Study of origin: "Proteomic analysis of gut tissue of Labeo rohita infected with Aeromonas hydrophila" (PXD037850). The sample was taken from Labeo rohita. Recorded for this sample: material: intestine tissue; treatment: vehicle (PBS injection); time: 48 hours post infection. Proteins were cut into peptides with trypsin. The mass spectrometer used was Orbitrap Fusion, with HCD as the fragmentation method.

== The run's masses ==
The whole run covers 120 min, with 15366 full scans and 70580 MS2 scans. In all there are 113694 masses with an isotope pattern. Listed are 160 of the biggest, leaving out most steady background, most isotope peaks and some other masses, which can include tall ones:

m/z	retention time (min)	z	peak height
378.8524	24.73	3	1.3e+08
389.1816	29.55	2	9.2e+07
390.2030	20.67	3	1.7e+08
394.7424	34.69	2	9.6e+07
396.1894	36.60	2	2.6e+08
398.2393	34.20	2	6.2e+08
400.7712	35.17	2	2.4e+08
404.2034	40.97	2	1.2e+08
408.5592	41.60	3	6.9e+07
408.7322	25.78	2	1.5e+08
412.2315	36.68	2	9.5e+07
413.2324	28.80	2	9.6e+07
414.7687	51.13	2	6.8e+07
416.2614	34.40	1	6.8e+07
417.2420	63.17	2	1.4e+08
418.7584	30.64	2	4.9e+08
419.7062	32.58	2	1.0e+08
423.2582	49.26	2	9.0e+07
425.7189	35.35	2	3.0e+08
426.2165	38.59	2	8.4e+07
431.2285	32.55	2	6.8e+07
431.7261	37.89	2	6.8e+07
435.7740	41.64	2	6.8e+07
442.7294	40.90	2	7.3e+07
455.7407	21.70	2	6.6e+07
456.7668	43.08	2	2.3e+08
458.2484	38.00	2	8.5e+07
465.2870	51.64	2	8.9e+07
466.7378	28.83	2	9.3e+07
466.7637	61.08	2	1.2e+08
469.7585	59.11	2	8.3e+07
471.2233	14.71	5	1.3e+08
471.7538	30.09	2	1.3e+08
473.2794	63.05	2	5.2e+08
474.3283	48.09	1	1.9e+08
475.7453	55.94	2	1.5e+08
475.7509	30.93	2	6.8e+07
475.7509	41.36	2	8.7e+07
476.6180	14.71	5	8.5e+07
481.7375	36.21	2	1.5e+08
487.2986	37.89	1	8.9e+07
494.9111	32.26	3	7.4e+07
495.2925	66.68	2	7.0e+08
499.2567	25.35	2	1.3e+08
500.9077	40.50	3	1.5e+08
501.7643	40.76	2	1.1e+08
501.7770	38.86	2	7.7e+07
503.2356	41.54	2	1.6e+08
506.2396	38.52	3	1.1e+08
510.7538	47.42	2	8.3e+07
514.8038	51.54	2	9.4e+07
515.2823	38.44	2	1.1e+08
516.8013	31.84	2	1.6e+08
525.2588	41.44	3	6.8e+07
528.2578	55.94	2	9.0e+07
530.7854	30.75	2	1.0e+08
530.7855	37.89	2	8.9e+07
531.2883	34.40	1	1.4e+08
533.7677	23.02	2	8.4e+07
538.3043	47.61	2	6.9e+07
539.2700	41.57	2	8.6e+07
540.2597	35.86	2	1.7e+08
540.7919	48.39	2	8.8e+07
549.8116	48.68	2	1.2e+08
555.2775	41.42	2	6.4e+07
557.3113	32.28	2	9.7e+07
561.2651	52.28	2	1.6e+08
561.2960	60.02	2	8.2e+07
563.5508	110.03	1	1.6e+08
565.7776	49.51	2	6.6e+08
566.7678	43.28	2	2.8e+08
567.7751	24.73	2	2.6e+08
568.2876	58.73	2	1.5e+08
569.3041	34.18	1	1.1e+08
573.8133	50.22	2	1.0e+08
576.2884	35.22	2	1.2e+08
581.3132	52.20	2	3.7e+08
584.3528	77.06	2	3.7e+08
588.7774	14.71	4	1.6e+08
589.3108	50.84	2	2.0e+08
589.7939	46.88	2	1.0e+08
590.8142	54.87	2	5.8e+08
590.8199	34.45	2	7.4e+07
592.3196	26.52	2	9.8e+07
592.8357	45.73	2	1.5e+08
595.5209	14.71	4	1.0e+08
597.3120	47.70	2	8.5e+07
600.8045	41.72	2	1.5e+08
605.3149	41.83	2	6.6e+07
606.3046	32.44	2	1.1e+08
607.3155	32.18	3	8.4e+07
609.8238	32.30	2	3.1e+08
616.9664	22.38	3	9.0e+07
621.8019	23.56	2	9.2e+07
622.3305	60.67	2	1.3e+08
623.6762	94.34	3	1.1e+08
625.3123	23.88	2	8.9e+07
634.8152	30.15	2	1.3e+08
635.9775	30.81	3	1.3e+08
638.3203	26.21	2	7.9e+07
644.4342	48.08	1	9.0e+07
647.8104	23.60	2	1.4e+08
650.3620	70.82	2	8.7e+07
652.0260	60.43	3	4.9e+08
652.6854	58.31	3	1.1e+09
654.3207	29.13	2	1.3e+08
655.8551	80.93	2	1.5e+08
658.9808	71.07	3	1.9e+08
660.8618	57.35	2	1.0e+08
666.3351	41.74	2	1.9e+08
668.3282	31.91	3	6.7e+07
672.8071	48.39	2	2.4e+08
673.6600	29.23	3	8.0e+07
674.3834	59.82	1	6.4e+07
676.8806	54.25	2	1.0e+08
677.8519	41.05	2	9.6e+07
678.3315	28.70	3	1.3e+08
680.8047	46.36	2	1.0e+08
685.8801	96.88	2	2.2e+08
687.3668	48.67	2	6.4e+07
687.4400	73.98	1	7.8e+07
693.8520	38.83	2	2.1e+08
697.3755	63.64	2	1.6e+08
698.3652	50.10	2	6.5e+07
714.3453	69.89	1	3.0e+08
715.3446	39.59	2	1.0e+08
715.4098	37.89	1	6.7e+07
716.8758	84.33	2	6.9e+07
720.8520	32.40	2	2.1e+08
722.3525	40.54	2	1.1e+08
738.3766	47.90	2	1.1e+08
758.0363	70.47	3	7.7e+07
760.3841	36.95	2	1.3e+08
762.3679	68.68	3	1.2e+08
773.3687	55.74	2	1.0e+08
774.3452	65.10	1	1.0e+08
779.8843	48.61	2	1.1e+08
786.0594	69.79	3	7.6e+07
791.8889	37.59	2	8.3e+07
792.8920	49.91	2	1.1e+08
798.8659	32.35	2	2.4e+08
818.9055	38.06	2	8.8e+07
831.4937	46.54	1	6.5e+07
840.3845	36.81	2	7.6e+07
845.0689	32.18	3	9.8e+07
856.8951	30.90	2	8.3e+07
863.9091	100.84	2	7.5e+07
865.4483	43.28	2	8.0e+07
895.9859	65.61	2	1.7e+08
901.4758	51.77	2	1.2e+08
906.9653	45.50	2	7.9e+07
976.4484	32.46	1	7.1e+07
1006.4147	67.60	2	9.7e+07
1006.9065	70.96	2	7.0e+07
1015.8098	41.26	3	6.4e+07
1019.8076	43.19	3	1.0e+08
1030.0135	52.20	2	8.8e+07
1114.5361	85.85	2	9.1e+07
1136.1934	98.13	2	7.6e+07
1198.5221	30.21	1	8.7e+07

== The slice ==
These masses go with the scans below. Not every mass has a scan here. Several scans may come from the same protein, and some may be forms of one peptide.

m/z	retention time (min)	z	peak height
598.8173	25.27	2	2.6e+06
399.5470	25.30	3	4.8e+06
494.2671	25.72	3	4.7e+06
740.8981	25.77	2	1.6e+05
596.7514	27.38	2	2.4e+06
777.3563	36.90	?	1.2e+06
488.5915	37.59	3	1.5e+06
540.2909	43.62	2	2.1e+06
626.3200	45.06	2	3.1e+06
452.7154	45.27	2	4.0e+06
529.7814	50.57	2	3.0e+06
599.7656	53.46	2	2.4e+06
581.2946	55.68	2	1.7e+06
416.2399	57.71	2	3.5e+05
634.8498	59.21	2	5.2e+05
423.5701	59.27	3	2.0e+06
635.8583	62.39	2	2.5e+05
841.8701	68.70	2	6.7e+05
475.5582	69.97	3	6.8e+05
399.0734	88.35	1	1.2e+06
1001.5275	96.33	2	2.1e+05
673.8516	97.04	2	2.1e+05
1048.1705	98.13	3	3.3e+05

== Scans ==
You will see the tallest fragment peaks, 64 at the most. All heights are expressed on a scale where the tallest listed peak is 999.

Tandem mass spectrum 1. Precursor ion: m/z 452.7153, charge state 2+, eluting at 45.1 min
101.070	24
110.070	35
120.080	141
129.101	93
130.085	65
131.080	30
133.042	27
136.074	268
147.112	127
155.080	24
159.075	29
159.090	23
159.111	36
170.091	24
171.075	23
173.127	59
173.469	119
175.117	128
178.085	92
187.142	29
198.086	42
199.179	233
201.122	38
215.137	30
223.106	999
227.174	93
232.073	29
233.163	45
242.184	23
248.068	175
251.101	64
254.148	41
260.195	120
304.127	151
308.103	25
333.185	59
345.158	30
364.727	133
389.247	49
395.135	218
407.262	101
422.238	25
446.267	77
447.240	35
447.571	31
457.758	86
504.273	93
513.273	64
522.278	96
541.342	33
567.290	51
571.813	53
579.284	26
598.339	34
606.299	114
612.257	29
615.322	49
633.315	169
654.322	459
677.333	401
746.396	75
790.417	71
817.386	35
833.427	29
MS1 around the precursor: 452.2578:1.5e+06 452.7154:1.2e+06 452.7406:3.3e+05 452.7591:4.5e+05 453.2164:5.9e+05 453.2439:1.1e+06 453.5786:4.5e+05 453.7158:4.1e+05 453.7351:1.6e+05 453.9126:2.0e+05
Annotation: 120.08 = Imm-F; 129.10 = y1-H2O+; 130.09 = y1-NH3+; 133.04 = Imm-C(cam); 136.07 = Imm-Y; 147.11 = y1+; 223.11 = a2+; 242.18 = y2-H2O+; 251.10 = b2+; 260.20 = y2+; 395.14 = internal-SC(cam)F; 407.26 = y3+; 567.29 = y4+; 654.32 = y5+; 817.39 = y6+
Proposed sequence: SYSC(cam)FIK
Assignment confidence: 99%
Probably mixed in: ASLEDTLR, 2+, precursor 452.74. Ions: 159.08 = b2+; 175.12 = y1+; 389.25 = y3+; 504.27 = y4+; 633.32 = y5+; 746.40 = y6+; 833.43 = y7+

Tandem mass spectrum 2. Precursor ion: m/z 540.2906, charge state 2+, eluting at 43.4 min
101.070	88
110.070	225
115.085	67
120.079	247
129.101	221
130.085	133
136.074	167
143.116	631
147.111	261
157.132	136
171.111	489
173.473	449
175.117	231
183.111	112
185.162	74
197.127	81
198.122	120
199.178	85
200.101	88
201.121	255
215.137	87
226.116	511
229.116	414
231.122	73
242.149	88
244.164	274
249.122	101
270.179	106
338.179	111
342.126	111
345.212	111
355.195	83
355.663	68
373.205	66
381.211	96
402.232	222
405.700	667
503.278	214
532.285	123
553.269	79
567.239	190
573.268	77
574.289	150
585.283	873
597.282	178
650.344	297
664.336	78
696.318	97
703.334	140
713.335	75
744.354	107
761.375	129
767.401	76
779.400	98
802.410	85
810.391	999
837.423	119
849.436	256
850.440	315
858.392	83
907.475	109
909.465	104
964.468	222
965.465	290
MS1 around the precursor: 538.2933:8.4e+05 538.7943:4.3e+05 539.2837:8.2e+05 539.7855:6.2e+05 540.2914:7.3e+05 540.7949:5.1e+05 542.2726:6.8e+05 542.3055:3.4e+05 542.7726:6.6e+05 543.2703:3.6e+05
Annotation: 101.07 = Imm-Q; 129.10 = y1-H2O+; 130.09 = y1-NH3+; 143.12 = a2+; 147.11 = y1+; 171.11 = b2+; 244.16 = y2+; 270.18 = b3+; 342.13 = internal-PDE; 355.20 = y3-H2O+; 373.21 = y3+; 405.70 = y7++; 567.24 = internal-PQPDE; 585.28 = y5+; 696.32 = y6-NH3+; 713.34 = y6+; 810.39 = y7+; 909.47 = y8+
Proposed sequence: GIVPQPDEPK
Assignment confidence: 99%
Probably mixed in: LDAQFTGPTK, 2+, precursor 539.28. Ions: 229.12 = b2+; 345.21 = y3+; 402.23 = y4+; 503.28 = y5+; 650.34 = y6+; 849.44 = y8+; 964.47 = y9+

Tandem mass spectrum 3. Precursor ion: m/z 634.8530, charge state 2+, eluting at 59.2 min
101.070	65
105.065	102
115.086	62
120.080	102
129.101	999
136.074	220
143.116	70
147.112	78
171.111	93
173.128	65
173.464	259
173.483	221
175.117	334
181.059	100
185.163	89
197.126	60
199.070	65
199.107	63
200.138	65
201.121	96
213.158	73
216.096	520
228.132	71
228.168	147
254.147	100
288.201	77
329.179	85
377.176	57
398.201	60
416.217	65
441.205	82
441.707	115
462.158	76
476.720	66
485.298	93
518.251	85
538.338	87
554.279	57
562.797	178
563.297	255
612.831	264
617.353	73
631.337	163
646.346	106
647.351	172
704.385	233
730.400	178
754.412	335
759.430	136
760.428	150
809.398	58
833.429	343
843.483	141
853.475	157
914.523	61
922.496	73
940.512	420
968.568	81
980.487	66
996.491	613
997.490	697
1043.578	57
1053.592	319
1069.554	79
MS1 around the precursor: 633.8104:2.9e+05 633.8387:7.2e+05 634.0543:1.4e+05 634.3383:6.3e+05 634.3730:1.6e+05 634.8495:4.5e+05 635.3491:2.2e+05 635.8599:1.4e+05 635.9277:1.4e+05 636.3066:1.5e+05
Annotation: 101.07 = Imm-Q; 175.12 = y1+; 199.07 = b2-NH3+; 216.10 = b2+; 329.18 = b3+; 398.20 = b4-H2O+; 538.34 = y4+; 754.41 = y6+; 853.48 = y7+; 922.50 = y8-H2O+; 940.51 = y8+; 1053.59 = y9+
Proposed sequence: SQLSVSELLHR
Assignment confidence: 99%

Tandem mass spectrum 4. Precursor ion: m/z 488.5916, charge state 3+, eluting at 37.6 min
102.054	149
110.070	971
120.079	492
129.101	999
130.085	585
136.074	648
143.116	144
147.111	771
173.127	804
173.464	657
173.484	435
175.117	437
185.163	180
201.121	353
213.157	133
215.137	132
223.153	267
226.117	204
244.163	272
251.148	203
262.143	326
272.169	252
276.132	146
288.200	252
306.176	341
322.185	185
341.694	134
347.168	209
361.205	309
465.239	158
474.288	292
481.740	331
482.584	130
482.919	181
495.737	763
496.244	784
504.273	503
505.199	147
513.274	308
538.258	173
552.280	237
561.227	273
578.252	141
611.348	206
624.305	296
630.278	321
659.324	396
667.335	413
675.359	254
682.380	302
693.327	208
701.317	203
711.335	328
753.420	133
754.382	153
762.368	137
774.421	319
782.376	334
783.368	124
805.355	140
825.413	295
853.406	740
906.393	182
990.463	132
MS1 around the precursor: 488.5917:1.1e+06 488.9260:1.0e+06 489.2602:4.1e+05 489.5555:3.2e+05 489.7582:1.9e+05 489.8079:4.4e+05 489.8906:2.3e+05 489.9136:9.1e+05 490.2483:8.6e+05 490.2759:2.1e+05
Annotation: 102.05 = Imm-E; 110.07 = Imm-H; 129.10 = y1-H2O+; 130.09 = y1-NH3+; 147.11 = y1+; 185.16 = internal-IV-CO; 213.16 = internal-IV; 223.15 = internal-HI-CO; 251.15 = internal-HI; 306.18 = y5++; 322.19 = internal-AHI; 341.69 = y6++; 347.17 = b6-H2O++; 361.21 = y3+; 465.24 = internal-HIVD; 474.29 = y4+; 482.58 = prec-H2O+++; 482.92 = prec-H2O+++ isotope; 495.74 = b9++; 496.24 = b4+; 513.27 = internal-RVEQ; 552.28 = b10++; 611.35 = y5+; 624.31 = b5+; 659.32 = b12++; 682.38 = y6+; 693.33 = b6-H2O+; 711.34 = b6+; 753.42 = y7+; 754.38 = a7+; 782.38 = b7+; 825.41 = a8+; 853.41 = b8+; 990.46 = b9+
Proposed sequence: (pyro)-QRVEQSAAHIVDK
Assignment confidence: 99%

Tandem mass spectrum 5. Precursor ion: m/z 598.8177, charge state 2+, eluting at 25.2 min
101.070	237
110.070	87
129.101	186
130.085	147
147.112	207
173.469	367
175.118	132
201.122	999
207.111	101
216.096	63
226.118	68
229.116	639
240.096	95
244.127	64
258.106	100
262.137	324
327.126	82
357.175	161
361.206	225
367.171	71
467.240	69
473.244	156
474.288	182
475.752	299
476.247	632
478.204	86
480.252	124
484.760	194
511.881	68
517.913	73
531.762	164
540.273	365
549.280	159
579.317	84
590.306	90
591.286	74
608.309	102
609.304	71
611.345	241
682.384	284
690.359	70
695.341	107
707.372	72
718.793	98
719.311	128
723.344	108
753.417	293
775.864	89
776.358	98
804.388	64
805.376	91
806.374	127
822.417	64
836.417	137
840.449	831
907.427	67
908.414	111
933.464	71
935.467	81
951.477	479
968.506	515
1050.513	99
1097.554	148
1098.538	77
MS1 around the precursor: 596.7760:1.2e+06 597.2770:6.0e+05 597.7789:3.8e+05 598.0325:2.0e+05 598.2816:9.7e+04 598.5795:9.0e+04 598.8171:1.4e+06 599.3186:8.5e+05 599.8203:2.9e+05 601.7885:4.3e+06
Against scan 4, the neutral mass is about 267.13 Da lighter. Recurring here: that scan's y1+, y3+, y4+, y5+, y6+ and y7+. Moved by the same mass: that scan's b4+ to 229.12 (b2+ here), b5+ to 357.18 (b3+ here), b9+ to 723.34 (b7+ here).
Annotation: 101.07 = Imm-Q; 110.07 = Imm-H; 129.10 = y1-H2O+; 130.09 = y1-NH3+; 147.11 = y1+; 201.12 = a2+; 216.10 = internal-QS; 229.12 = b2+; 240.10 = internal-EQ-H2O; 244.13 = y2-H2O+; 258.11 = internal-EQ; 262.14 = y2+; 357.18 = b3+; 361.21 = y3+; 367.17 = internal-SAAH; 474.29 = y4+; 475.75 = y9-H2O++; 476.25 = y9-NH3++; 484.76 = y9++; 540.27 = y10-H2O++; 549.28 = y10++; 590.31 = prec-NH3++; 611.35 = y5+; 682.38 = y6+; 695.34 = a7+; 723.34 = b7+; 753.42 = y7+; 836.42 = b8+; 840.45 = y8+; 951.48 = y9-NH3+; 968.51 = y9+; 1050.51 = b10+; 1097.55 = y10+
Proposed sequence: VEQSAAHIVDK
Assignment confidence: 99%

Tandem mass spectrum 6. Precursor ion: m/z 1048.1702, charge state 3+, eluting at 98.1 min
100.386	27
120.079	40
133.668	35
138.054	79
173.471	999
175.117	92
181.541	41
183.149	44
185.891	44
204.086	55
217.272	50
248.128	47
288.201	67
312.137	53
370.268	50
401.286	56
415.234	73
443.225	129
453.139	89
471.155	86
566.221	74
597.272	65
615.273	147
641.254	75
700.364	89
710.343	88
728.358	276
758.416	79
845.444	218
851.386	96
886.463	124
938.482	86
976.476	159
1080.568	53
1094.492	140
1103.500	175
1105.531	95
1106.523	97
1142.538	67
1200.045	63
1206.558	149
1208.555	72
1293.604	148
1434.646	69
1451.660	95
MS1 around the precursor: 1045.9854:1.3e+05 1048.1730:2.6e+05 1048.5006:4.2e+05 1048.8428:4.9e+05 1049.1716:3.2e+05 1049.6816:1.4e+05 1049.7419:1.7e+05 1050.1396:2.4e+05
Annotation: 175.12 = y1+; 288.20 = y2+; 401.29 = y3+; 443.23 = internal-LPTM; 597.27 = b6-H2O+; 615.27 = b6+; 700.36 = a7+; 710.34 = b7-H2O+; 728.36 = b7+; 758.42 = y6+; 845.44 = y7+; 938.48 = b9+; 976.48 = y8+; 1094.49 = y20-NH3++; 1105.53 = y9+; 1206.56 = y10+; 1293.60 = y11+; 1434.65 = y13-NH3+; 1451.66 = y13+
Proposed sequence: N(deam)GLPTMIPIPDNNAELGTSTEMSQNDIIR
Assignment confidence: 90%

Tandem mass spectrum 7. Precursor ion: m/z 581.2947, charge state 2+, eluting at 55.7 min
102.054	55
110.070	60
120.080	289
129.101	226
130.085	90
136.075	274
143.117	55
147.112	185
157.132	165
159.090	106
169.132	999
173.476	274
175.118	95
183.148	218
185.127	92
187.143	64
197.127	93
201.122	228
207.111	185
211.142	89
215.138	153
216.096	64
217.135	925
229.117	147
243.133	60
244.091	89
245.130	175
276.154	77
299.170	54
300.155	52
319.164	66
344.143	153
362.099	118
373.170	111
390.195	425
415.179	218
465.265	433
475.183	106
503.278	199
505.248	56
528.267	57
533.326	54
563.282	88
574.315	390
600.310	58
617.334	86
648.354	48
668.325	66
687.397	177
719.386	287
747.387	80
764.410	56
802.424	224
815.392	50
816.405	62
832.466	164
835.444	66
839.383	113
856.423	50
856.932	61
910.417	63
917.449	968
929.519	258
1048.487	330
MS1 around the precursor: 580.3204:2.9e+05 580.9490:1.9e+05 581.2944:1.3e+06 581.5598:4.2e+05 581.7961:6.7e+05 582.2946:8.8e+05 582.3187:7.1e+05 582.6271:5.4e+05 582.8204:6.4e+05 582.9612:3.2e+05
Annotation: 102.05 = Imm-E; 129.10 = y1-H2O+; 130.09 = y1-NH3+; 147.11 = y1+; 217.14 = a2+; 245.13 = b2+; 276.15 = y2+; 299.17 = internal-AIN; 300.16 = internal-DIA; 344.14 = internal-DDI; 362.10 = internal-MDD; 373.17 = y3-NH3+; 390.20 = y3+; 415.18 = internal-DDIA; 475.18 = b4+; 503.28 = y4+; 574.32 = y5+; 687.40 = y6+; 802.42 = y7+; 917.45 = y8+; 1048.49 = y9+
Proposed sequence: LMDDIAINEK
Assignment confidence: 99%

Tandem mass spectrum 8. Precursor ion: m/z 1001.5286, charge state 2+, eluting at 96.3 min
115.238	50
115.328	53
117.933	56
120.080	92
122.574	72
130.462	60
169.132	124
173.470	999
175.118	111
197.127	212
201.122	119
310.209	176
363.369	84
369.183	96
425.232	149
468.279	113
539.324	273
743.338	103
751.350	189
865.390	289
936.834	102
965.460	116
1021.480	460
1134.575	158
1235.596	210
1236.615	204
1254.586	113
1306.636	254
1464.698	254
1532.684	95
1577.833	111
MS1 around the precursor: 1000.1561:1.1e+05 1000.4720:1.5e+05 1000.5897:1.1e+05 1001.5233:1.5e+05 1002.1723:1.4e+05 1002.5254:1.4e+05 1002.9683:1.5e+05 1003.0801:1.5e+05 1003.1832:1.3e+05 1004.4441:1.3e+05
Annotation: 120.08 = Imm-F; 169.13 = internal-PV-CO; 175.12 = y1+; 197.13 = internal-PV; 201.12 = a2+; 310.21 = internal-IPV; 425.23 = b4+; 468.28 = internal-PVLSA; 751.35 = y6+; 865.39 = y7+; 1021.48 = y9+; 1134.58 = y10+; 1235.60 = y11+; 1306.64 = y12+; 1464.70 = y14+; 1577.83 = y15+
Proposed sequence: DIPVLSAATLGVNPC(cam)TAFR
Assignment confidence: 99%

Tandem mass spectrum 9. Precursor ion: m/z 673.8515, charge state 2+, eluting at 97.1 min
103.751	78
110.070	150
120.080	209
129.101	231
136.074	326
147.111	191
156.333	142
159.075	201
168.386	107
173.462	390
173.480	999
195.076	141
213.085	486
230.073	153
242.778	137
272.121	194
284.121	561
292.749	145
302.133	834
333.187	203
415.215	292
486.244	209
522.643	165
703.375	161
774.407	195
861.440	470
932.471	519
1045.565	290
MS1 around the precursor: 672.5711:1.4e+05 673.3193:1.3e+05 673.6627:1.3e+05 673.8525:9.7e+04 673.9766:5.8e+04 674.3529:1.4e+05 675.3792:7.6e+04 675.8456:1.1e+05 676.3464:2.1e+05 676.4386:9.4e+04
Annotation: 129.10 = y1-H2O+; 147.11 = y1+; 159.08 = internal-AS; 213.09 = b2-H2O+; 284.12 = b3-H2O+; 302.13 = b3+; 333.19 = y2+; 415.22 = b4+; 486.24 = b5+; 703.38 = y5+; 774.41 = y6+; 861.44 = y7+; 932.47 = y8+; 1045.57 = y9+
Proposed sequence: (ac)-STALASALQEWK
Assignment confidence: 99%

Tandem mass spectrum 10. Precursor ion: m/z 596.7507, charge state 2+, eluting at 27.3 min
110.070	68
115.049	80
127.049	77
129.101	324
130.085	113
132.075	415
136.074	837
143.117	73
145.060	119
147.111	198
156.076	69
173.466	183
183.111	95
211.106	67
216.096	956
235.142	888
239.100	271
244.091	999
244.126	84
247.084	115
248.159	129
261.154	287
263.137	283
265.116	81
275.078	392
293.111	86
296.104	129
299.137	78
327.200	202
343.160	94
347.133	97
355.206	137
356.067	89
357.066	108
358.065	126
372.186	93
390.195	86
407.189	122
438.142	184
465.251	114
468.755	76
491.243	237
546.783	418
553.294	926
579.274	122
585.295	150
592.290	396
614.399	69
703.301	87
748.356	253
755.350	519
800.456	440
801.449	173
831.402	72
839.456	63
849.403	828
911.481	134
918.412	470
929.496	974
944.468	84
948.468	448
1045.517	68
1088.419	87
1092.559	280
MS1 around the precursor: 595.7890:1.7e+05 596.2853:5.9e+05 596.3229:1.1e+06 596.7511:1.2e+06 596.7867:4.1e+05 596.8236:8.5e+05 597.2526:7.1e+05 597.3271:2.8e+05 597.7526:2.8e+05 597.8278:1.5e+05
Annotation: 129.10 = y1-H2O+; 130.09 = y1-NH3+; 136.07 = Imm-Y; 147.11 = y1+; 244.13 = y2-NH3+; 247.08 = a2+; 261.15 = y2+; 275.08 = b2+; 372.19 = y3-H2O+; 390.20 = y3+; 438.14 = b3+; 491.24 = y4+; 592.29 = y5+; 755.35 = y6+; 918.41 = y7+
Proposed sequence: NC(cam)YYTTENK
Assignment confidence: 99%
Probably mixed in: VYEGERPLTK, 2+, precursor 596.32. Ions: 248.16 = y2+; 263.14 = b2+; 800.46 = y7+; 929.50 = y8+; 1045.52 = b9+; 1092.56 = y9+

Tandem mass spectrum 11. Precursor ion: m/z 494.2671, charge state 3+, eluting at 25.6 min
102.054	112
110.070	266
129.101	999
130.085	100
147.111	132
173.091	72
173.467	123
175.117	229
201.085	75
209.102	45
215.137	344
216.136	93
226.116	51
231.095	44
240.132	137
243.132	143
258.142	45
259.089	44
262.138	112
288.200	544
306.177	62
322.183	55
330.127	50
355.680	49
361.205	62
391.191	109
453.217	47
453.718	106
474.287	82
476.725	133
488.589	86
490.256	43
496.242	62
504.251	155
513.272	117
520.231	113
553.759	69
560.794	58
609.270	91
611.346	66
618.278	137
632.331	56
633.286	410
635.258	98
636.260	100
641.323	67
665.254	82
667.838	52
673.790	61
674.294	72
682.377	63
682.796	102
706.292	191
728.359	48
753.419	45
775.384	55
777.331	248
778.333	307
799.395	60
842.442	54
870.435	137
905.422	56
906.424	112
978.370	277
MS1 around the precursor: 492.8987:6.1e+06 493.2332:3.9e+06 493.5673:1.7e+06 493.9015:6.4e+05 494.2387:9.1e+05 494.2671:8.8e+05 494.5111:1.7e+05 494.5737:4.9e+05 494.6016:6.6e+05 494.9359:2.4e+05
Against scan 4, the neutral mass is about 17.03 Da heavier. The peaks in common include scan 4's y1+, y3+, y4+, y5+, y5++, y6+ and y7+. Moved by the same mass, divided by the ion's charge: that scan's b4+ to 513.27, b6+ to 728.36, b7+ to 799.40, b8+ to 870.44, b9++ to 504.25.
Annotation: 102.05 = Imm-E; 110.07 = Imm-H; 129.10 = y1-H2O+; 130.09 = y1-NH3+; 147.11 = y1+; 262.14 = y2+; 306.18 = y5++; 322.18 = internal-AHI; 355.68 = b6-H2O++; 361.21 = y3+; 474.29 = y4+; 488.59 = prec-NH3+++; 496.24 = b4-NH3+; 504.25 = b9++; 513.27 = b4+; 560.79 = b10++; 611.35 = y5+; 667.84 = b12++; 682.38 = y6+; 728.36 = b6+; 753.42 = y7+; 799.40 = b7+; 842.44 = a8+; 870.44 = b8+
Proposed sequence: QRVEQSAAHIVDK
Assignment confidence: 99%
Probably mixed in: LEEAEKAADESER, 3+, precursor 492.90. Ions: 175.12 = y1+; 243.13 = b2+; 391.19 = y3+; 520.23 = y4+; 635.26 = y5+; 706.29 = y6+; 777.33 = y7+; 905.42 = y8+

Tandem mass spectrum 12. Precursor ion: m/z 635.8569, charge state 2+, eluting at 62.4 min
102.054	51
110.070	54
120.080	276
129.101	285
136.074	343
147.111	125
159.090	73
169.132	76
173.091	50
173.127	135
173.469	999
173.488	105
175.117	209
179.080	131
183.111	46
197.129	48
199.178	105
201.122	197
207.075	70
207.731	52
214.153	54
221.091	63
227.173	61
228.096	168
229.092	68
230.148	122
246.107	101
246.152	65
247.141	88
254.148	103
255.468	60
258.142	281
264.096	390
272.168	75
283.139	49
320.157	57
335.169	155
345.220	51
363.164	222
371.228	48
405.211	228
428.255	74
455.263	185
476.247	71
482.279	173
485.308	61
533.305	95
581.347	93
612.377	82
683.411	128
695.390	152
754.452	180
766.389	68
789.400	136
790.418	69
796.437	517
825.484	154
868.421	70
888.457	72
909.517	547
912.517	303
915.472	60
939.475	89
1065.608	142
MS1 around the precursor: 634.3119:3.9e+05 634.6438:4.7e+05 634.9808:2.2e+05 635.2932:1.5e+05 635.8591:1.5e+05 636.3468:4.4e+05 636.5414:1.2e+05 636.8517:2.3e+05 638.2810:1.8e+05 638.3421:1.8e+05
Annotation: 175.12 = y1+; 228.10 = b3-H2O+; 246.11 = b3+; 272.17 = y2+; 428.26 = y4+; 612.38 = y6+; 683.41 = y7+; 754.45 = y8+; 825.48 = y9+; 912.52 = y10+
Proposed sequence: SSALSAAALAGVPR
Assignment confidence: 99%

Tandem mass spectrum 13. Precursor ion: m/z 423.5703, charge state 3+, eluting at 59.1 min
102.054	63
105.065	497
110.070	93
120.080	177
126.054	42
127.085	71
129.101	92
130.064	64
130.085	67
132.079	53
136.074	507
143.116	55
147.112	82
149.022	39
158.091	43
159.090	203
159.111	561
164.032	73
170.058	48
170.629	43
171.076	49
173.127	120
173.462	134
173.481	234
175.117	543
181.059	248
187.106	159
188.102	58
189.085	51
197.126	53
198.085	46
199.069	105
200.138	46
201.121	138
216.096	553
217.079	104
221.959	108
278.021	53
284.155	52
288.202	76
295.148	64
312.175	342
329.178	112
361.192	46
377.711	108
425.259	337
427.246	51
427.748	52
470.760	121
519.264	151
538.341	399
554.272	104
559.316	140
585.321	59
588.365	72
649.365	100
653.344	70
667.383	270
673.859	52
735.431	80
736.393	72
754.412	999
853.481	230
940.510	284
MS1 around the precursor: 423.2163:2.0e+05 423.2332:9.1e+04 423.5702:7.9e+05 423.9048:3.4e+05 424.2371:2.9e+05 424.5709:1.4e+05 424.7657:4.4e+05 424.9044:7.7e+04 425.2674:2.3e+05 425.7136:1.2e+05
The same neutral mass as scan 3, in a different charge state and at about the same time. Recurring here: scan 3's b2+, b3+, y1+, y4+, y6+, y7+ and y8+.
Annotation: 102.05 = Imm-E; 110.07 = Imm-H; 158.09 = y1-NH3+; 159.11 = internal-SV-CO; 173.13 = internal-LS-CO; 175.12 = y1+; 187.11 = internal-SV; 188.10 = a2+; 189.09 = internal-SE-CO; 198.09 = b2-H2O+; 199.07 = b2-NH3+; 201.12 = internal-LS; 216.10 = b2+; 217.08 = internal-SE; 295.15 = y2-NH3+; 312.18 = y2+; 329.18 = b3+; 377.71 = y6++; 425.26 = y3+; 427.25 = y7++; 427.75 = y7++ isotope; 470.76 = y8++; 538.34 = y4+; 667.38 = y5+; 754.41 = y6+; 853.48 = y7+; 940.51 = y8+
Proposed sequence: SQLSVSELLHR
Assignment confidence: 99%

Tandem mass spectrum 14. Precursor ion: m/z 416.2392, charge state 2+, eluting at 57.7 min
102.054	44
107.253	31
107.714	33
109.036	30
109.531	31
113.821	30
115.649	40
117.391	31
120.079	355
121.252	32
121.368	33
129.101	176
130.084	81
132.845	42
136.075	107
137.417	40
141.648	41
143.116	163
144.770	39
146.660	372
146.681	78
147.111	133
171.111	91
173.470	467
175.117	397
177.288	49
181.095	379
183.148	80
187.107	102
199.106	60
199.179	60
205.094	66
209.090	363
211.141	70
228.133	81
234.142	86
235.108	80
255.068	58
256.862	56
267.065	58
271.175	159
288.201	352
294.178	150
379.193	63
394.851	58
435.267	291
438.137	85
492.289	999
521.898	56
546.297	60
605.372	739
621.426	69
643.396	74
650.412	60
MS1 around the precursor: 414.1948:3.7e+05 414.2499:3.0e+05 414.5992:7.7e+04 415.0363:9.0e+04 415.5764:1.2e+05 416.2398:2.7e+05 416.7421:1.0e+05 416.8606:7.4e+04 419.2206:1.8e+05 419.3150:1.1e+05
Annotation: 102.05 = a1+; 120.08 = Imm-F; 143.12 = internal-LG-CO; 171.11 = internal-LG; 175.12 = y1+; 183.15 = internal-PL-CO; 199.11 = a2+; 205.09 = internal-GF; 209.09 = b2-H2O+; 211.14 = internal-PL; 271.18 = y2-NH3+; 288.20 = y2+; 379.19 = b4-H2O+; 435.27 = y3+; 492.29 = y4+; 605.37 = y5+
Proposed sequence: EPLGFIR
Assignment confidence: 95%

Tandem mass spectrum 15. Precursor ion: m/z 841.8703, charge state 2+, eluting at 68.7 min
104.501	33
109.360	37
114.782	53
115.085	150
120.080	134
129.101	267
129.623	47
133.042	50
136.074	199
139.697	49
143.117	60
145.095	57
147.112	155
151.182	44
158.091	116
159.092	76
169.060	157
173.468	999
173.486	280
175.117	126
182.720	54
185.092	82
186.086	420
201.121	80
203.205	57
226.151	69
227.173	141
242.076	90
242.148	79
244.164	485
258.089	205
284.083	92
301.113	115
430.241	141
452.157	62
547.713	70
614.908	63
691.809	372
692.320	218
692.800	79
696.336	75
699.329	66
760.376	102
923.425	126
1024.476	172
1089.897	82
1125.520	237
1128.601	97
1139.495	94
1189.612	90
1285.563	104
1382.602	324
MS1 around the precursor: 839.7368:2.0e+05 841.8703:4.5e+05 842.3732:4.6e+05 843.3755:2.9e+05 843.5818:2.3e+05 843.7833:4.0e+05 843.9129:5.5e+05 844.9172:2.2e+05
Annotation: 129.10 = y1-H2O+; 133.04 = Imm-C(cam); 136.07 = Imm-Y; 147.11 = y1+; 158.09 = a2+; 159.09 = Imm-W; 169.06 = b2-NH3+; 186.09 = b2+; 226.15 = y2-H2O+; 244.16 = y2+; 258.09 = internal-PC(cam); 284.08 = b3-NH3+; 301.11 = b3+; 430.24 = y3+; 691.81 = y11++; 760.38 = y6+; 1024.48 = y8+; 1125.52 = y9+; 1285.56 = y10+; 1382.60 = y11+
Proposed sequence: NADPC(cam)TTYGC(cam)LWPK
Assignment confidence: 99%

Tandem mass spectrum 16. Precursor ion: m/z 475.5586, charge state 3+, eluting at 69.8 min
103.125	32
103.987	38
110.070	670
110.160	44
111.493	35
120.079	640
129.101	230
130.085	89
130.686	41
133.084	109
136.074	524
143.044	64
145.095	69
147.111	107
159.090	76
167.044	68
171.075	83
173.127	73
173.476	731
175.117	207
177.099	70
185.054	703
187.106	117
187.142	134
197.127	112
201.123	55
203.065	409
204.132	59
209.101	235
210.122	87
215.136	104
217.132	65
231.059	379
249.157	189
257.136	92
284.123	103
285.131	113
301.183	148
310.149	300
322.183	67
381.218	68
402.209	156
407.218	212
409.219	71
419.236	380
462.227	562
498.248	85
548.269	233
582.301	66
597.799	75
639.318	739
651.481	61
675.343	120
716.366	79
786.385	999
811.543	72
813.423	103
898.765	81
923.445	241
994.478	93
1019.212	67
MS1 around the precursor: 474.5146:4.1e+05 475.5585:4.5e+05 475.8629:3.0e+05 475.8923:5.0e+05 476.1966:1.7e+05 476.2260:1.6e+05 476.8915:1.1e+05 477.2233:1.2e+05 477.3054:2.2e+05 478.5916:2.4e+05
Annotation: 110.07 = Imm-H; 120.08 = Imm-F; 136.07 = Imm-Y; 173.13 = internal-VT-CO; 175.12 = y1+; 201.12 = internal-VT; 203.07 = a2+; 209.10 = internal-AH; 210.12 = y3++; 231.06 = b2+; 257.14 = internal-HF-CO; 285.13 = internal-HF; 310.15 = internal-TAH; 322.18 = y2+; 402.21 = y3-NH3+; 409.22 = internal-VTAH; 419.24 = y3+; 462.23 = y7++; 548.27 = y9++; 582.30 = y4+; 597.80 = y10++; 639.32 = y5+; 786.39 = y6+; 923.45 = y7+; 994.48 = y8+
Proposed sequence: DDVTAHFGYPFR
Assignment confidence: 99%

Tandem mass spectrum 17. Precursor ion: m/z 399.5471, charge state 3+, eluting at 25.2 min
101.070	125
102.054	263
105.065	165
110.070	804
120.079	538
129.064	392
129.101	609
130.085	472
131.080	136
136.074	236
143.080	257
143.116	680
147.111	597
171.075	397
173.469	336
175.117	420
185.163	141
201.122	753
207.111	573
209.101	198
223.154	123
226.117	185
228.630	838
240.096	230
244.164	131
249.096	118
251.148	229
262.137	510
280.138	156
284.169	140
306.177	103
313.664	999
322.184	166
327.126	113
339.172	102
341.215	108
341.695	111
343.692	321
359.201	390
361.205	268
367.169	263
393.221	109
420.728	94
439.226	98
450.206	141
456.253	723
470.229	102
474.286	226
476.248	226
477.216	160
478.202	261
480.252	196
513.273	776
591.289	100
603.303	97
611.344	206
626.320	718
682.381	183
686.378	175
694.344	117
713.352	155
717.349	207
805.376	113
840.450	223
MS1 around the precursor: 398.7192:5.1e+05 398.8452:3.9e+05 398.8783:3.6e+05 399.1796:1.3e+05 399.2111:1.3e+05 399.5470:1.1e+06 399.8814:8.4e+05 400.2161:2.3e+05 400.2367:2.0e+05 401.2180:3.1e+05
The same neutral mass as scan 5, in a different charge state and at about the same time. Recurring here: scan 5's y1+, y2+, y3+, y4+, y5+, y6+ and y8+.
Annotation: 101.07 = Imm-Q; 102.05 = Imm-E; 110.07 = Imm-H; 129.10 = y1-H2O+; 130.09 = y1-NH3+; 147.11 = y1+; 201.12 = a2+; 262.14 = y2+; 280.14 = internal-AAH; 306.18 = y5++; 322.18 = internal-AHI; 341.70 = y6++; 361.21 = y3+; 367.17 = internal-SAAH; 393.22 = internal-AAHI; 420.73 = y8++; 474.29 = y4+; 476.25 = y9-NH3++; 611.34 = y5+; 682.38 = y6+; 840.45 = y8+
Proposed sequence: VEQSAAHIVDK
Assignment confidence: 99%

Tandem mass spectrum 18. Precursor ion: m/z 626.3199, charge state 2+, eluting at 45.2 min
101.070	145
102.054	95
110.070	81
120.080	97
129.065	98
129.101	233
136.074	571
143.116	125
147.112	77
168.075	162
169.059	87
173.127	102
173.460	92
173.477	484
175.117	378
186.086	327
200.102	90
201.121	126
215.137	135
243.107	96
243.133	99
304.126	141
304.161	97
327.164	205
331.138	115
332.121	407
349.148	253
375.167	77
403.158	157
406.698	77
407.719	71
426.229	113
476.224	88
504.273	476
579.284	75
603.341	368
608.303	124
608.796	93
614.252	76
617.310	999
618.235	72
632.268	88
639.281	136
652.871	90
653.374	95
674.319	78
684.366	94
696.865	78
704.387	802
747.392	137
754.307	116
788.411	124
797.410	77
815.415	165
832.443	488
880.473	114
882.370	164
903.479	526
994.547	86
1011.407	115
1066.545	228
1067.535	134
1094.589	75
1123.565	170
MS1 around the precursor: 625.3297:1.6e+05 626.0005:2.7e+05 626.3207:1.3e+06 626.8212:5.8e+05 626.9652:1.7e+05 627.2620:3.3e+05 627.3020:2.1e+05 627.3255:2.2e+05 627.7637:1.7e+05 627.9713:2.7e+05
Annotation: 101.07 = a1+; 102.05 = Imm-E; 136.07 = Imm-Y; 168.08 = b2-H2O+; 169.06 = b2-NH3+; 173.13 = internal-TV-CO; 175.12 = y1+; 186.09 = b2+; 200.10 = internal-AQ; 201.12 = internal-TV; 215.14 = internal-LE-CO; 243.13 = internal-LE; 304.16 = y2+; 331.14 = b3-H2O+; 332.12 = b3-NH3+; 349.15 = b3+; 403.16 = b4-NH3+; 407.72 = y7-H2O++; 504.27 = y4+; 603.34 = y5+; 617.31 = prec-H2O++; 704.39 = y6+; 815.42 = y7-NH3+; 832.44 = y7+; 903.48 = y8+; 1066.55 = y9+; 1123.57 = y10+
Proposed sequence: QGYAQTVSLER
Assignment confidence: 99%
Probably mixed in: QNEGADYWDR, 2+, precursor 627.26. Ions: 243.11 = b2+; 476.22 = y3+; 639.28 = y4+; 754.31 = y5+; 882.37 = y7+; 1011.41 = y8+

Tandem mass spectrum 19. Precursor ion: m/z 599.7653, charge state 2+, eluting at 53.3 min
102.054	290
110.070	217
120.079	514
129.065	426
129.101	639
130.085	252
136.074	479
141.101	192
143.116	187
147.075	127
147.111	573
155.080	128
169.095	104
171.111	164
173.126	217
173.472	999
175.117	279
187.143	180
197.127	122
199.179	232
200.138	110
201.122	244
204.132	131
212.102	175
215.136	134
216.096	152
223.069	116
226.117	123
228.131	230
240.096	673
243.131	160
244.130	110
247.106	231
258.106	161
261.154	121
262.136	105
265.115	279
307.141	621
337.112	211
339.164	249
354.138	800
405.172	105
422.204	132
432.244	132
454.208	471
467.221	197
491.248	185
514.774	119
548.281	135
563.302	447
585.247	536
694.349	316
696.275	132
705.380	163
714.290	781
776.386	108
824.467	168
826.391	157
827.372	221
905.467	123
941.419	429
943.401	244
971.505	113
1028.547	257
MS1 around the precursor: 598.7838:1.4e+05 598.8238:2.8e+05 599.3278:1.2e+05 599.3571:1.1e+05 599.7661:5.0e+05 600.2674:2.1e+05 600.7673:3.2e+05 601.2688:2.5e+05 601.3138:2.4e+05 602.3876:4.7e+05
Annotation: 102.05 = a1+; 120.08 = Imm-F; 129.10 = y1-H2O+; 130.09 = y1-NH3+; 147.11 = y1+; 240.10 = b2-H2O+; 258.11 = b2+; 307.14 = y2+; 354.14 = b3-H2O+; 454.21 = y3+; 467.22 = b4-H2O+; 585.25 = y4+; 696.28 = y5-H2O+; 714.29 = y5+; 827.37 = y6+; 941.42 = y7+
Proposed sequence: EQNLEMFC(cam)K
Assignment confidence: 99%

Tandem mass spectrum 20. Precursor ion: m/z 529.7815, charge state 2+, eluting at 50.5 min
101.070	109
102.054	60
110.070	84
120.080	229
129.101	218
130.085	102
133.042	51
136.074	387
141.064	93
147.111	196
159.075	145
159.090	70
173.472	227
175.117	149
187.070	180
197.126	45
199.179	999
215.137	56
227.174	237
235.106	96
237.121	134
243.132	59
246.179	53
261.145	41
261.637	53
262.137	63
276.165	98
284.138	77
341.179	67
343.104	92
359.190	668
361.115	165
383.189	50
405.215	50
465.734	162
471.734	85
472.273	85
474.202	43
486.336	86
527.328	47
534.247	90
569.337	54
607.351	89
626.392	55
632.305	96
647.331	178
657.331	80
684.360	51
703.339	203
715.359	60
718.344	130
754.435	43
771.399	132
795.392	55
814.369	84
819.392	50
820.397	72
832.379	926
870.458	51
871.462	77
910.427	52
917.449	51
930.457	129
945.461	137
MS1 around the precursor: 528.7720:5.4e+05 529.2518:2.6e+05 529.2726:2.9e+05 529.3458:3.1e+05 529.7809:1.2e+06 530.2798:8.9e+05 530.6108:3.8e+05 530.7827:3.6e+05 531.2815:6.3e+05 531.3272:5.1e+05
Annotation: 102.05 = Imm-E; 129.10 = y1-H2O+; 130.09 = y1-NH3+; 133.04 = Imm-C(cam); 147.11 = y1+; 199.18 = a2+; 215.14 = internal-IE-CO; 227.17 = b2+; 243.13 = internal-IE; 262.14 = y2+; 341.18 = y3-H2O+; 343.10 = internal-EAC(cam)-H2O; 359.19 = y3+; 361.12 = internal-EAC(cam); 472.27 = y4+; 632.31 = y5+; 703.34 = y6+; 814.37 = y7-H2O+; 832.38 = y7+; 945.46 = y8+
Proposed sequence: LIEAC(cam)LPDK
Assignment confidence: 99%

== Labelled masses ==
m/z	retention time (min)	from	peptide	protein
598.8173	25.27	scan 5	VEQSAAHIVDK	Upstream stimulatory factor 1 (A0ABQ8MPD3)
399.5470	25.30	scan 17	VEQSAAHIVDK	Upstream stimulatory factor 1 (A0ABQ8MPD3)
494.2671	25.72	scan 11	QRVEQSAAHIVDK	Upstream stimulatory factor 1 (A0ABQ8MPD3)
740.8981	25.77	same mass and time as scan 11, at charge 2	QRVEQSAAHIVDK	Upstream stimulatory factor 1 (A0ABQ8MPD3)
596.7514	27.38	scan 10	NC(cam)YYTTENK	Upstream stimulatory factor 1 (A0ABQ8MPD3)
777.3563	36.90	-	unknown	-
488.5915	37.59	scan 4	(pyro)-QRVEQSAAHIVDK	Upstream stimulatory factor 1 (A0ABQ8MPD3)
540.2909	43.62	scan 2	GIVPQPDEPK	Metalloendopeptidase (A0ABQ8MI51)
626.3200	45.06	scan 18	QGYAQTVSLER	Metalloendopeptidase (A0ABQ8MI51)
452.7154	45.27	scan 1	SYSC(cam)FIK	Upstream stimulatory factor 1 (A0ABQ8MPD3)
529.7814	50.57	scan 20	LIEAC(cam)LPDK	Synaptophysin 1 (A0A498NS18)
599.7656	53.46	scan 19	EQNLEMFC(cam)K	Upstream stimulatory factor 1 (A0ABQ8MPD3)
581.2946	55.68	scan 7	LMDDIAINEK	Metalloendopeptidase (A0ABQ8MI51)
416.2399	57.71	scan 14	EPLGFIR	Synaptophysin 1 (A0A498NS18)
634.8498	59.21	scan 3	SQLSVSELLHR	Metalloendopeptidase (A0ABQ8MI51)
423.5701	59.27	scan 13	SQLSVSELLHR	Metalloendopeptidase (A0ABQ8MI51)
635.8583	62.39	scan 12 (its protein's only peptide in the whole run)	SSALSAAALAGVPR	WW domain-binding protein 11 (A0ABQ8MWS9) (rests on one peptide)
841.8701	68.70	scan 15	NADPC(cam)TTYGC(cam)LWPK	Metalloendopeptidase (A0ABQ8MI51)
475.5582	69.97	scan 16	DDVTAHFGYPFR	Synaptophysin 1 (A0A498NS18)
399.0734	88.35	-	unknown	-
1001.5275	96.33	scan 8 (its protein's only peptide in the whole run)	DIPVLSAATLGVNPC(cam)TAFR	non-specific serine/threonine protein kinase (A0A498LT82) (rests on one peptide)
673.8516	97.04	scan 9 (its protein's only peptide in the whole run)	(ac)-STALASALQEWK	Ion channel TACAN (A0ABQ8LZW3) (rests on one peptide)
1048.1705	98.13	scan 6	N(deam)GLPTMIPIPDNNAELGTSTEMSQNDIIR	Metalloendopeptidase (A0ABQ8MI51)

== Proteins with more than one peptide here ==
- Scans 1, 4, 5, 10, 11, 17 and 19: 5 peptides of Upstream stimulatory factor 1 (H4Q32_002967, A0ABQ8MPD3). These scans cover residues 87-95, 107-115 and 157-176 of its 490 residues.
- Scans 2, 3, 6, 7, 13, 15 and 18: 6 peptides of Metalloendopeptidase (H4Q32_001438, A0ABQ8MI51). These scans cover residues 307-317, 321-354, 418-428 and 503-531 of its 805 residues.
- Scans 14, 16 and 20: 3 peptides of Synaptophysin 1 (ROHU_015057, A0A498NS18). These scans cover residues 13-19, 51-62 and 162-170 of its 222 residues.